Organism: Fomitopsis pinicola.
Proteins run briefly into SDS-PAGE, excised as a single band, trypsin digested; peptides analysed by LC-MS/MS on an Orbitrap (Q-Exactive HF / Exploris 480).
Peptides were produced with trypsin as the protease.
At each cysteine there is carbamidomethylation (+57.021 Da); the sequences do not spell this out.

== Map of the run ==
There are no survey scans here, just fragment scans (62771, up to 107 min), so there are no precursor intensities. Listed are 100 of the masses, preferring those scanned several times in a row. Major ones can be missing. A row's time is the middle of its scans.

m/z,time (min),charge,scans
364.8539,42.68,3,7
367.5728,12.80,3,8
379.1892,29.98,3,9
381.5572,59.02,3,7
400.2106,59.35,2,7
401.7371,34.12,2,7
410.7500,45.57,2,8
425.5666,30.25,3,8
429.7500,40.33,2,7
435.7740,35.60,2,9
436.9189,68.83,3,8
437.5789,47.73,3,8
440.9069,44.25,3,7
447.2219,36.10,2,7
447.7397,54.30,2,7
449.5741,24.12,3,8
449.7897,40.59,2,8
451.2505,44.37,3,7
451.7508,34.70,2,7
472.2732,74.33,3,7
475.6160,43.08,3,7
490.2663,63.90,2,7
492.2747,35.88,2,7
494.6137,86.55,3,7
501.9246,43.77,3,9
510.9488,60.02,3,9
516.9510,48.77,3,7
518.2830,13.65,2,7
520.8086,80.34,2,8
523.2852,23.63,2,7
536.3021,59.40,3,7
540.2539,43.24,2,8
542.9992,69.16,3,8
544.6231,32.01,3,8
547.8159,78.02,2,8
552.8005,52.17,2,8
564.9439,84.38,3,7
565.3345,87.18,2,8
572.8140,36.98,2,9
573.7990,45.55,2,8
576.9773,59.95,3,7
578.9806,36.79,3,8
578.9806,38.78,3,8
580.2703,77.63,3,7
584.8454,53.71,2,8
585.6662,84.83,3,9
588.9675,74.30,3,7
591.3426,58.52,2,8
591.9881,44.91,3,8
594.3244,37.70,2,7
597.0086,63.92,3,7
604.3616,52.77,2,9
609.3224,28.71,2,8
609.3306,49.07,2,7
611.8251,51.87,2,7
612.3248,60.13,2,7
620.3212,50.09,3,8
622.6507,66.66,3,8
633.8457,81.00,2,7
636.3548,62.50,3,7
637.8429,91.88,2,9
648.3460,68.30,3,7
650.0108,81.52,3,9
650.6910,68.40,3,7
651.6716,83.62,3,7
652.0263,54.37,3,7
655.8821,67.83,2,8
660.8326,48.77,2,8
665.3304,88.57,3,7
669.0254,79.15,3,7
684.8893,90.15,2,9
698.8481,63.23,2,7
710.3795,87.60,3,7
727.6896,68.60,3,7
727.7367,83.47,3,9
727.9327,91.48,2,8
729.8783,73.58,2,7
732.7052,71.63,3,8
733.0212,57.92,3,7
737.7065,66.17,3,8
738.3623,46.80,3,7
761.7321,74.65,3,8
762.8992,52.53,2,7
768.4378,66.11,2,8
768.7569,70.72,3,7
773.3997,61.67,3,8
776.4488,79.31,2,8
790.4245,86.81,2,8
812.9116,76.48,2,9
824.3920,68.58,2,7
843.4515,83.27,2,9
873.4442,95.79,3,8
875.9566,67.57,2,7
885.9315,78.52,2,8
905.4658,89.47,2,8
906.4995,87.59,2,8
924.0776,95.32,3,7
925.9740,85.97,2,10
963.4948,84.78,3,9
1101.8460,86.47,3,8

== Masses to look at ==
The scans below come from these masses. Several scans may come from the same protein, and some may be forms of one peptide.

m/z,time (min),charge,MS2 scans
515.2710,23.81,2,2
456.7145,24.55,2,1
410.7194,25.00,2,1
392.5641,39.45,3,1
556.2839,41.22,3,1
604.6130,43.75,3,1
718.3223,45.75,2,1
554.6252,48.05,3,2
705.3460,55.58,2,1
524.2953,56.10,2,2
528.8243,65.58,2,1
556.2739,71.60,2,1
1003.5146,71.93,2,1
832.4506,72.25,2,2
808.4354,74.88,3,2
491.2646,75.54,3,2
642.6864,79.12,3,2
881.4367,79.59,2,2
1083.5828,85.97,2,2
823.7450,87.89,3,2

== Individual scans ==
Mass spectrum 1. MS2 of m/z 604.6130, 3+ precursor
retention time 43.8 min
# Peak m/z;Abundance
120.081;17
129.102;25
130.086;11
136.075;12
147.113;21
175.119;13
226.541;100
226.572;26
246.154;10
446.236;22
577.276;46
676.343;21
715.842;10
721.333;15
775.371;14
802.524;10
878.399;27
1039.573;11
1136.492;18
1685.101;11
What each peak is:
* 175.119 = y1 +R
* 246.154 = y2 +A
* 446.236 = y4 +EA
* 577.276 = y5 +M
* 676.343 = b6
* 878.399 = b8 +SD
* 1136.492 = b10 +EE
* 136.075 = imm Y
Putative peptide: YGRLDASDEEVMEAAR
ID confidence: 0.90
From: Iron-sulfur clusters transporter ATM1, mitochondrial (FOMPIDRAFT_1021314, S8EMV2, Fomitopsis schrenkii)

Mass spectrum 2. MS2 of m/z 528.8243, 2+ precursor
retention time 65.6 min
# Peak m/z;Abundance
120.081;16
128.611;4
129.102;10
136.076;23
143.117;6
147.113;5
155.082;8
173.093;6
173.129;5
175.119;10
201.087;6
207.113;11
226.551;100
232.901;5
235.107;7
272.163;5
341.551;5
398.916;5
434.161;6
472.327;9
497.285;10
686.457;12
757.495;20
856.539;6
What each peak is:
* 175.119 = y1 +R
* 472.327 = y4 +LLA
* 686.457 = y6 +TL
* 757.495 = y7 +A
* 201.087 = b2 +EA
* 173.093 = a2
* 272.163 = a3
Putative peptide: EAVATLLLAR
ID confidence: 0.99
From: Mitochondrial carrier (FOMPIDRAFT_142699, S8F8K4, Fomitopsis schrenkii)

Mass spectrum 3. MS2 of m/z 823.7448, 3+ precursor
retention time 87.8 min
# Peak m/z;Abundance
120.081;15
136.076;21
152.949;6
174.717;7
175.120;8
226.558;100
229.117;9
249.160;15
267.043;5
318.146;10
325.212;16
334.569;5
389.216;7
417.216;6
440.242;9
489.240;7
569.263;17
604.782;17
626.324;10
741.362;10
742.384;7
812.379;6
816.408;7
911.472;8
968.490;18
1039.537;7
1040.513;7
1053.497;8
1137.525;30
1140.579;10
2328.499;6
What each peak is:
* 175.120 = y1 +R
* 741.362 = y7
* 911.472 = y9 +GL
* 968.490 = y10 +G
* 1039.537 = y11 +A
* 1140.579 = y12 +T
* 249.160 = a2
* 318.146 = PGY internal
* 417.216 = PGYV internal
* 120.081 = imm F
* 136.076 = imm Y
Putative peptide: YIPGYVFFGDGITAGGLDASGVHR
ID confidence: 0.90
From: P-loop containing nucleoside triphosphate hydrolase protein (FOMPIDRAFT_1030434, S8FFW5, Fomitopsis schrenkii)

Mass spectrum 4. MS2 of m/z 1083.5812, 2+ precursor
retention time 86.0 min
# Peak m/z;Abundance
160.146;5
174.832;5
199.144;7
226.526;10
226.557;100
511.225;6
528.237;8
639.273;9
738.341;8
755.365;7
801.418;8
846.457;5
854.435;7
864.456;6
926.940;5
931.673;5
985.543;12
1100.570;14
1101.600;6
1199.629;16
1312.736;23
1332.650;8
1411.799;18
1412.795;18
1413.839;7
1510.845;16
What each peak is:
* 801.418 = y7
* 985.543 = y9 +LA
* 1100.570 = y10 +D
* 1199.629 = y11 +V
* 1312.736 = y12 +I
* 1411.799 = y13 +V
* 1510.845 = y14 +V
* 528.237 = b5
* 755.365 = b7 +QV
* 854.435 = b8 +V
* 511.225 = b5-NH3
* 639.273 = b6-NH3
* 738.341 = b7-NH3
* 199.144 = VV internal
* 1412.795 = y13 13C
Putative peptide: VGEQNQVVIVDLADANNVLR
ID confidence: 0.90
From: Clathrin heavy chain (DAEQUDRAFT_724880, A0A165RHC5, Daedalea quercina)

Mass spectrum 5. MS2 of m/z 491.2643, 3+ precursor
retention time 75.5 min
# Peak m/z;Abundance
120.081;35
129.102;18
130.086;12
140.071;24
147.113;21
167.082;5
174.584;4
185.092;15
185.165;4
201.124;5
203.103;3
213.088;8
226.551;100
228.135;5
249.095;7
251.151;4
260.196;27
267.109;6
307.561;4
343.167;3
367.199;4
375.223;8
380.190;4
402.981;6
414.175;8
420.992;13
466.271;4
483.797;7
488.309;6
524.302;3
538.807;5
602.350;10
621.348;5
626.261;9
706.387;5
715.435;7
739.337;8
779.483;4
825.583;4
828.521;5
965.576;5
What each peak is:
* 147.113 = y1 +K
* 260.196 = y2 +L
* 375.223 = y3 +D
* 488.309 = y4 +L
* 602.350 = y5 +N
* 715.435 = y6 +L
* 828.521 = y7 +L
* 965.576 = y8 +H
* 621.348 = y10²⁺ +FE
* 129.102 = y1-H2O
* 130.086 = y1-NH3
* 538.807 = y9-H2O²⁺
* 213.088 = b2-H2O
* 626.261 = b5-H2O
* 739.337 = b6-H2O
* 203.103 = a2
* 380.190 = EHL internal
* 414.175 = FEH internal
* 120.081 = imm F
Putative peptide: ETFEHLLNLDLK
ID confidence: 0.99
From: Iron-sulfur clusters transporter ATM1, mitochondrial (FOMPIDRAFT_1021314, S8EMV2, Fomitopsis schrenkii)

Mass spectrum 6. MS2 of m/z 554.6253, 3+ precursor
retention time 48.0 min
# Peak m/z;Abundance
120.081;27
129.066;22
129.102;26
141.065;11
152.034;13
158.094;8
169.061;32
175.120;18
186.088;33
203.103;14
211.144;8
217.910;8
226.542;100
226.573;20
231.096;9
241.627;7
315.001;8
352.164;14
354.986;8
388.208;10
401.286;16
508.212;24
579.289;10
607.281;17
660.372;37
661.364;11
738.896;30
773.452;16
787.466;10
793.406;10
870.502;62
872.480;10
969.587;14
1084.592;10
What each peak is:
* 175.120 = y1 +R
* 401.286 = y3 +IL
* 660.372 = y6 +GSD
* 773.452 = y7 +L
* 870.502 = y8 +P
* 969.587 = y9 +V
* 1084.592 = y10 +D
* 738.896 = y14²⁺
* 186.088 = b2 +GQ
* 169.061 = b2-NH3
* 158.094 = a2
* 211.144 = PL internal
* 352.164 = HDV internal
* 607.281 = PGTHDV internal
Putative peptide: GQPGTHDVPLGSDILR
ID confidence: 0.99
From: P-loop containing nucleoside triphosphate hydrolase protein (FOMPIDRAFT_1030434, S8FFW5, Fomitopsis schrenkii)

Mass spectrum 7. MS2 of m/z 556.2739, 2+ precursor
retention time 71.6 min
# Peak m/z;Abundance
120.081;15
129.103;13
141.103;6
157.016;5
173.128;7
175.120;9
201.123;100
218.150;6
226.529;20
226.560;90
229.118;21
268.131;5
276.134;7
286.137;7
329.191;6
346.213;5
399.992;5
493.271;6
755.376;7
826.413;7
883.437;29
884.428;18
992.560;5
What each peak is:
* 218.150 = y2 +AK
* 346.213 = y3 +Q
* 493.271 = y4 +F
* 755.376 = y6 +DF
* 826.413 = y7 +A
* 883.437 = y8 +G
* 229.118 = b2 +DL
* 286.137 = b3 +G
* 129.103 = y1-H2O
* 268.131 = b3-H2O
* 201.123 = a2
* 276.134 = FQ internal
* 120.081 = imm F
Putative peptide: DLGADFFQAK
ID confidence: 0.99
From: P-loop containing nucleoside triphosphate hydrolase protein (FOMPIDRAFT_1030434, S8FFW5, Fomitopsis schrenkii)

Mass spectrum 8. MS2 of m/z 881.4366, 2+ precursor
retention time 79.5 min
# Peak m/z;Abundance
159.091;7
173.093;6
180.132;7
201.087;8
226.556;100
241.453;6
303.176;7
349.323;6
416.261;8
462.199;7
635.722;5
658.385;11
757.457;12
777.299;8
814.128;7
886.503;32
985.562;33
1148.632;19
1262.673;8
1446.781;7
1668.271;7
What each peak is:
* 1446.781 = y13
* 201.087 = b2 +AE
* 173.093 = a2
Putative peptide: AEDPGNYVEVIEIASR
ID confidence: 0.60
From: Clathrin heavy chain (DAEQUDRAFT_724880, A0A165RHC5, Daedalea quercina), if the peptide is right

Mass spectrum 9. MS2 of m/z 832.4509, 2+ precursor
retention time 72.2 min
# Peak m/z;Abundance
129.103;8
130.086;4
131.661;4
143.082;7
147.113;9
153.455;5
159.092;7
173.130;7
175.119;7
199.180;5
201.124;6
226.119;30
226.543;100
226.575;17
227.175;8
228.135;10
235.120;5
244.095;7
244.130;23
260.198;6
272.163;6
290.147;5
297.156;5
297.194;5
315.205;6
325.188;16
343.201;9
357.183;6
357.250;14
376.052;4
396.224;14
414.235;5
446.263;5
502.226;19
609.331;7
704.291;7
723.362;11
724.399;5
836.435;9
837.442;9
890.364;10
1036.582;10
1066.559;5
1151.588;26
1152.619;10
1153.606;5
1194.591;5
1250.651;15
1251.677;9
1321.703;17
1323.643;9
What each peak is:
* 147.113 = y1 +K
* 446.263 = y4 +EAV
* 609.331 = y5 +Y
* 723.362 = y6 +N
* 836.435 = y7 +I
* 1036.582 = y9 +SL
* 1151.588 = y10 +D
* 1250.651 = y11 +V
* 1321.703 = y12 +A
* 143.082 = b2 +AA
* 244.130 = b3 +T
* 343.201 = b4 +V
* 414.235 = b5 +A
* 129.103 = y1-H2O
* 130.086 = y1-NH3
* 226.119 = b3-H2O
* 325.188 = b4-H2O
* 396.224 = b5-H2O
* 315.205 = a4
* 272.163 = ATV internal
* 837.442 = y7 13C
Putative peptide: AATVAVDSLINYEAVK
ID confidence: 0.99
From: Iron-sulfur clusters transporter ATM1, mitochondrial (FOMPIDRAFT_1021314, S8EMV2, Fomitopsis schrenkii)

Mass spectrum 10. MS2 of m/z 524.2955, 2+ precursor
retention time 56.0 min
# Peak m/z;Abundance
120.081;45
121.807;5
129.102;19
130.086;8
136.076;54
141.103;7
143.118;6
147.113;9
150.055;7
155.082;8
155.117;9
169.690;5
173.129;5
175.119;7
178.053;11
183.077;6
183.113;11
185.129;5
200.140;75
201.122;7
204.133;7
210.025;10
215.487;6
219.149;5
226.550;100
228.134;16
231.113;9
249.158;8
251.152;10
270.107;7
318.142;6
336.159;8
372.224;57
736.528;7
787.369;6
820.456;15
What each peak is:
* 147.113 = y1 +K
* 204.133 = y2 +G
* 372.224 = y4 +PA
* 820.456 = y8
* 228.134 = b2 +NI
* 129.102 = y1-H2O
* 130.086 = y1-NH3
* 200.140 = a2
* 120.081 = imm F
Putative peptide: NISFTIPAGK
ID confidence: 0.80
From: Iron-sulfur clusters transporter ATM1, mitochondrial (FOMPIDRAFT_1021314, S8EMV2, Fomitopsis schrenkii), if the peptide is right

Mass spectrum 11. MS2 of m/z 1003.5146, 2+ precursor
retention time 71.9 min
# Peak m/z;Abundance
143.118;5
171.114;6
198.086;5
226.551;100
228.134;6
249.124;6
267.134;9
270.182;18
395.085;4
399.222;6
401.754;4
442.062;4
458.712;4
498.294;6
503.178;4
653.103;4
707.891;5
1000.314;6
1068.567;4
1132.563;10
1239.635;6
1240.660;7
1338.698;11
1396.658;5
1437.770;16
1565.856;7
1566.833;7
What each peak is:
* 267.134 = y2 +TF
* 171.114 = b2 +GL
* 270.182 = b3 +V
* 498.294 = b5 +VE
* 1239.635 = b11
* 1338.698 = b12 +V
* 1437.770 = b13 +V
* 249.124 = y2-H2O
* 143.118 = a2
Putative peptide: GLVVEINENRDVVQSSTF
ID confidence: 0.90
From: P-loop containing nucleoside triphosphate hydrolase protein (FOMPIDRAFT_1030434, S8FFW5, Fomitopsis schrenkii)

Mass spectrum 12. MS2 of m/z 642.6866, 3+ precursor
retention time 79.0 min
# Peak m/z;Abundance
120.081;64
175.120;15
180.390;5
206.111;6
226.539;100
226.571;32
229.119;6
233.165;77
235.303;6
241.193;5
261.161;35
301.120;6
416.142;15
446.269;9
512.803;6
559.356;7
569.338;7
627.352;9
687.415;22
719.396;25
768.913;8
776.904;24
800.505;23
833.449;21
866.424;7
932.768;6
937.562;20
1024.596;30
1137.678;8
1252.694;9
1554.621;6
What each peak is:
* 175.120 = y1 +R
* 446.269 = y4 +ASL
* 559.356 = y5 +L
* 687.415 = y6 +Q
* 800.505 = y7 +I
* 937.562 = y8 +H
* 1024.596 = y9 +S
* 512.803 = y9²⁺
* 1137.678 = y10 +I
* 569.338 = y10²⁺
* 1252.694 = y11 +D
* 719.396 = y13²⁺ +GQ
* 776.904 = y14²⁺ +D
* 833.449 = y15²⁺ +I
* 261.161 = b2 +IF
* 233.165 = a2
* 229.119 = ID internal
* 416.142 = DGQD internal
* 120.081 = imm F
Putative peptide: IFIDGQDISHIQLASLR
ID confidence: 0.99
From: Iron-sulfur clusters transporter ATM1, mitochondrial (FOMPIDRAFT_1021314, S8EMV2, Fomitopsis schrenkii)

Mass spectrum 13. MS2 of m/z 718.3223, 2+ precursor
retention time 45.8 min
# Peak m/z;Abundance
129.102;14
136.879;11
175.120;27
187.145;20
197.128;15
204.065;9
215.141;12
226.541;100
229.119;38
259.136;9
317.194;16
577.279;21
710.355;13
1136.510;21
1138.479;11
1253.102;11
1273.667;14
What each peak is:
* 175.120 = y1 +R
* 317.194 = y3 +AA
* 577.279 = y5 +ME
* 229.119 = b2 +LD
Putative peptide: LDASDEEVMEAAR
ID confidence: 0.90
From: Iron-sulfur clusters transporter ATM1, mitochondrial (FOMPIDRAFT_1021314, S8EMV2, Fomitopsis schrenkii)

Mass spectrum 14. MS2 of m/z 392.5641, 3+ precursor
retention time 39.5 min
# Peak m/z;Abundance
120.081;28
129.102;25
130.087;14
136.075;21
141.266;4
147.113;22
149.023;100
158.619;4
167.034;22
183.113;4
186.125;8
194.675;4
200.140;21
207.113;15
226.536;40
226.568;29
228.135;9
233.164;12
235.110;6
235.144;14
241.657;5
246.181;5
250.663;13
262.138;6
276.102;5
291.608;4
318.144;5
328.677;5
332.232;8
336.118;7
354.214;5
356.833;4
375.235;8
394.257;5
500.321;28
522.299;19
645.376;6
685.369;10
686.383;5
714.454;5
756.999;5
What each peak is:
* 147.113 = y1 +K
* 332.232 = y3 +GK
* 500.321 = y5 +PA
* 250.663 = y5²⁺
* 714.454 = y7 +TI
* 228.135 = b2 +NI
* 129.102 = y1-H2O
* 130.087 = y1-NH3
* 200.140 = a2
* 354.214 = PAGK internal
* 120.081 = imm F
Putative peptide: NISFTIPAGKK
ID confidence: 0.98
From: Iron-sulfur clusters transporter ATM1, mitochondrial (FOMPIDRAFT_1021314, S8EMV2, Fomitopsis schrenkii)

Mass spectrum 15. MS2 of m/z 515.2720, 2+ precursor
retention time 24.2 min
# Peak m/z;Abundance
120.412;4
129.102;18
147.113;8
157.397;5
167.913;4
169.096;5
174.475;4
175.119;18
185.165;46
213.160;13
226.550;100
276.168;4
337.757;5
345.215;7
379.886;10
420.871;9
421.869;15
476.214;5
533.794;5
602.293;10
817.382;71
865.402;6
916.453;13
What each peak is:
* 175.119 = y1 +R
* 276.168 = y2 +T
* 602.293 = y4 +YY
* 817.382 = y6 +SQ
* 916.453 = y7 +V
* 213.160 = b2 +IV
* 185.165 = a2
Putative peptide: IVSQYYTR
ID confidence: 0.99
From: 26S proteasome non-ATPase regulatory subunit 12 (DAEQUDRAFT_659347, A0A165UL95, Daedalea quercina)

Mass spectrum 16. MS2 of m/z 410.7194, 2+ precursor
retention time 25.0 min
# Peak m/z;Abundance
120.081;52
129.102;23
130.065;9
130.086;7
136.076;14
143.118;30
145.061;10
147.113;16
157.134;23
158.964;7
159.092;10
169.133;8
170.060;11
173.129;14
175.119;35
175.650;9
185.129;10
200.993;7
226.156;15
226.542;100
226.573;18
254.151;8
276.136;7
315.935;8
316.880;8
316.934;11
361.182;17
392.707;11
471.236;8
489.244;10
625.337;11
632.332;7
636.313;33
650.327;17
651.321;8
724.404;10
What each peak is:
* 175.119 = y1 +R
* 361.182 = y3 +GE
* 489.244 = y4 +Q
* 636.313 = y5 +F
* 185.129 = b2 +AL
* 471.236 = y4-H2O
* 157.134 = a2
* 120.081 = imm F
Putative peptide: ALFQGER
ID confidence: 0.65
From: SnoaL-like domain-containing protein (FOMPIDRAFT_1131243, S8F2P5, Fomitopsis schrenkii), if the peptide is right

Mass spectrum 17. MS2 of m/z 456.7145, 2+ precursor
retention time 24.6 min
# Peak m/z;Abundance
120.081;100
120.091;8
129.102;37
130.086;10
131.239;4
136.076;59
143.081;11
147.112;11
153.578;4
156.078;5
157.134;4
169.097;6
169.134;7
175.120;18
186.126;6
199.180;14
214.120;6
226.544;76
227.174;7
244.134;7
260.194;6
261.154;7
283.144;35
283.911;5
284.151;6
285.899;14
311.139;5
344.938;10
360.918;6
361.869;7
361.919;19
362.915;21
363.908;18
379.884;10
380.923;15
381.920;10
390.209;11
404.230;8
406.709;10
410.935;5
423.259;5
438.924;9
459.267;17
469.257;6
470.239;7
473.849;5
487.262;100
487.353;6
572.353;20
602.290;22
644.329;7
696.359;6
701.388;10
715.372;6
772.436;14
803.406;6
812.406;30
What each peak is:
* 175.120 = y1 +R
* 390.209 = y4 +SAG
* 487.262 = y5 +P
* 244.134 = y5²⁺
* 602.290 = y6 +D
* 311.139 = b2 +FY
* 469.257 = y5-H2O
* 470.239 = y5-NH3
* 283.144 = a2
* 120.081 = imm F
* 136.076 = imm Y
Putative peptide: FYDPSAGR
ID confidence: 0.95
From: Iron-sulfur clusters transporter ATM1, mitochondrial (FOMPIDRAFT_1021314, S8EMV2, Fomitopsis schrenkii)

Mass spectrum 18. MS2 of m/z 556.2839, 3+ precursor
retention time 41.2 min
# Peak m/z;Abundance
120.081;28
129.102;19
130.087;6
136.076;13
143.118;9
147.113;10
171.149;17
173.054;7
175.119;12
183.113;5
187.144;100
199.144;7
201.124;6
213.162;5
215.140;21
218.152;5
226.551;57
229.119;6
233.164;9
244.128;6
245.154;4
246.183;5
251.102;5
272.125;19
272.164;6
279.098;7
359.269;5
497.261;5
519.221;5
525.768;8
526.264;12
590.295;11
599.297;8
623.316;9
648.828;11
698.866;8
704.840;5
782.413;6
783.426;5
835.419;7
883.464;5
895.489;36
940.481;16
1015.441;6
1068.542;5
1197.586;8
What each peak is:
* 175.119 = y1 +R
* 782.413 = y6
* 883.464 = y7 +T
* 940.481 = y8 +G
* 1068.542 = y9 +Q
* 1197.586 = y10 +E
* 648.828 = y11²⁺ +V
* 173.054 = b2 +DG
* 272.125 = b3 +V
* 599.297 = b6 +VVE
* 525.768 = y9-H2O²⁺
* 526.264 = y9-NH3²⁺
* 590.295 = y10-H2O²⁺
* 244.128 = a3
Putative peptide: DGVVVEQGTHDELIR
ID confidence: 0.99
From: Iron-sulfur clusters transporter ATM1, mitochondrial (FOMPIDRAFT_1021314, S8EMV2, Fomitopsis schrenkii)

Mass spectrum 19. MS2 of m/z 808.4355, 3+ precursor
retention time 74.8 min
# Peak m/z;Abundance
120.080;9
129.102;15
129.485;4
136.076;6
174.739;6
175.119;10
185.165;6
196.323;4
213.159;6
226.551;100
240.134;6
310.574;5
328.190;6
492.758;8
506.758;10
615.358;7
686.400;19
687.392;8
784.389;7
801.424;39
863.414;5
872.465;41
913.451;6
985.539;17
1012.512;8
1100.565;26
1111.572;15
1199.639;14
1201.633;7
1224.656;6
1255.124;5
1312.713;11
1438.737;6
Compared with scan 4, this peptide measures about 257.14 Da heavier. Recurring here: that scan's y7, y9, y10, y11 and y12. Moved by the same mass: scan 4's b7 to 1012.512 (b9 here), b8 to 1111.572 (b10 here).
What each peak is:
* 175.119 = y1 +R
* 615.358 = y5
* 686.400 = y6 +A
* 801.424 = y7 +D
* 872.465 = y8 +A
* 985.539 = y9 +L
* 1100.565 = y10 +D
* 1199.639 = y11 +V
* 1312.713 = y12 +I
* 913.451 = b8
* 1012.512 = b9 +V
* 506.758 = b9²⁺
* 1111.572 = b10 +V
* 1224.656 = b11 +I
* 1438.737 = b13 +VD
* 784.389 = y7-NH3
* 240.134 = b2-H2O
* 185.165 = VI-CO internal
* 213.159 = VI internal
Putative peptide: EKVGEQNQVVIVDLADANNVLR
ID confidence: 0.98
From: Clathrin heavy chain (DAEQUDRAFT_724880, A0A165RHC5, Daedalea quercina)

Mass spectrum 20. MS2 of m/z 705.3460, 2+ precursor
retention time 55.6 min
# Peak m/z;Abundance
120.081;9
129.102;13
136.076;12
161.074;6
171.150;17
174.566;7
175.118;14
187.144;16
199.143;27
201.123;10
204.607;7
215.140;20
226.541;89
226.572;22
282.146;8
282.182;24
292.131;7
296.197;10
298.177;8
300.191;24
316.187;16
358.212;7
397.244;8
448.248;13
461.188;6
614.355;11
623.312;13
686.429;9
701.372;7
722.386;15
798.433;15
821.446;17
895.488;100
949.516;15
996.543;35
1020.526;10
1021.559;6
What each peak is:
* 175.118 = y1 +R
* 623.312 = y5
* 722.386 = y6 +V
* 821.446 = y7 +V
* 949.516 = y8 +Q
* 461.188 = b5
* 161.074 = a2
* 120.081 = imm F
Putative peptide: GMSNAQVVSFVDR
ID confidence: 0.90
From: P-loop containing nucleoside triphosphate hydrolase protein (FOMPIDRAFT_1030434, S8FFW5, Fomitopsis schrenkii)
Probably mixed in: VVTITPPSPAEGLK/2 at m/z 704.91, with b2 199.143, b3 300.191, y6 614.355, y8 798.433, y9 895.488

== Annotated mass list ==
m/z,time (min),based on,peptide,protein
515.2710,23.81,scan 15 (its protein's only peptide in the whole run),IVSQYYTR,26S proteasome non-ATPase regulatory subunit 12 (A0A165UL95) (rests on one peptide)
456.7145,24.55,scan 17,FYDPSAGR,"Iron-sulfur clusters transporter ATM1, mitochondrial (S8EMV2)"
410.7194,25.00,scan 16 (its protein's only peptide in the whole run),ALFQGER (uncertain),"SnoaL-like domain-containing protein (S8F2P5), if the peptide is right (rests on one peptide)"
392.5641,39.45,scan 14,NISFTIPAGKK,"Iron-sulfur clusters transporter ATM1, mitochondrial (S8EMV2)"
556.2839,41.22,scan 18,DGVVVEQGTHDELIR,"Iron-sulfur clusters transporter ATM1, mitochondrial (S8EMV2)"
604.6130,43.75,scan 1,YGRLDASDEEVMEAAR,"Iron-sulfur clusters transporter ATM1, mitochondrial (S8EMV2)"
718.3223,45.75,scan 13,LDASDEEVMEAAR,"Iron-sulfur clusters transporter ATM1, mitochondrial (S8EMV2)"
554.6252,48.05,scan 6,GQPGTHDVPLGSDILR,P-loop containing nucleoside triphosphate hydrolase protein (S8FFW5)
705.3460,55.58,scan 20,GMSNAQVVSFVDR,P-loop containing nucleoside triphosphate hydrolase protein (S8FFW5)
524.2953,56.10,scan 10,NISFTIPAGK (uncertain),"Iron-sulfur clusters transporter ATM1, mitochondrial (S8EMV2), if the peptide is right"
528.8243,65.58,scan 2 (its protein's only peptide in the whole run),EAVATLLLAR,Mitochondrial carrier (S8F8K4) (rests on one peptide)
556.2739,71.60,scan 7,DLGADFFQAK,P-loop containing nucleoside triphosphate hydrolase protein (S8FFW5)
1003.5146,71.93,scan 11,GLVVEINENRDVVQSSTF,P-loop containing nucleoside triphosphate hydrolase protein (S8FFW5)
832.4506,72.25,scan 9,AATVAVDSLINYEAVK,"Iron-sulfur clusters transporter ATM1, mitochondrial (S8EMV2)"
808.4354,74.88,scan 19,EKVGEQNQVVIVDLADANNVLR,Clathrin heavy chain (A0A165RHC5)
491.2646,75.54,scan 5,ETFEHLLNLDLK,"Iron-sulfur clusters transporter ATM1, mitochondrial (S8EMV2)"
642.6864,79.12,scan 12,IFIDGQDISHIQLASLR,"Iron-sulfur clusters transporter ATM1, mitochondrial (S8EMV2)"
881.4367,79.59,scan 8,AEDPGNYVEVIEIASR (uncertain),"Clathrin heavy chain (A0A165RHC5), if the peptide is right"
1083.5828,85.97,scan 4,VGEQNQVVIVDLADANNVLR,Clathrin heavy chain (A0A165RHC5)
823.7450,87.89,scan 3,YIPGYVFFGDGITAGGLDASGVHR,P-loop containing nucleoside triphosphate hydrolase protein (S8FFW5)

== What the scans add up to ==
- Scans 1, 5, 9, 12, 13, 14, 17 and 18: 8 peptides of Iron-sulfur clusters transporter ATM1, mitochondrial (FOMPIDRAFT_1021314, S8EMV2, Fomitopsis schrenkii). These scans cover residues 211-222, 312-327, 471-481, 502-526, 549-564 and 664-678 of its 703 residues. Scan 10 may belong here too.
- Scans 3, 6, 7, 11 and 20: 5 peptides of P-loop containing nucleoside triphosphate hydrolase protein (FOMPIDRAFT_1030434, S8FFW5, Fomitopsis schrenkii). These scans cover residues 89-104, 175-184, 244-280 and 288-305 of its 305 residues.
- Scans 4 and 19: 2 peptides of Clathrin heavy chain (DAEQUDRAFT_724880, A0A165RHC5, Daedalea quercina). These scans cover residues 42-63 of its 1686 residues. Scan 8 may belong here too.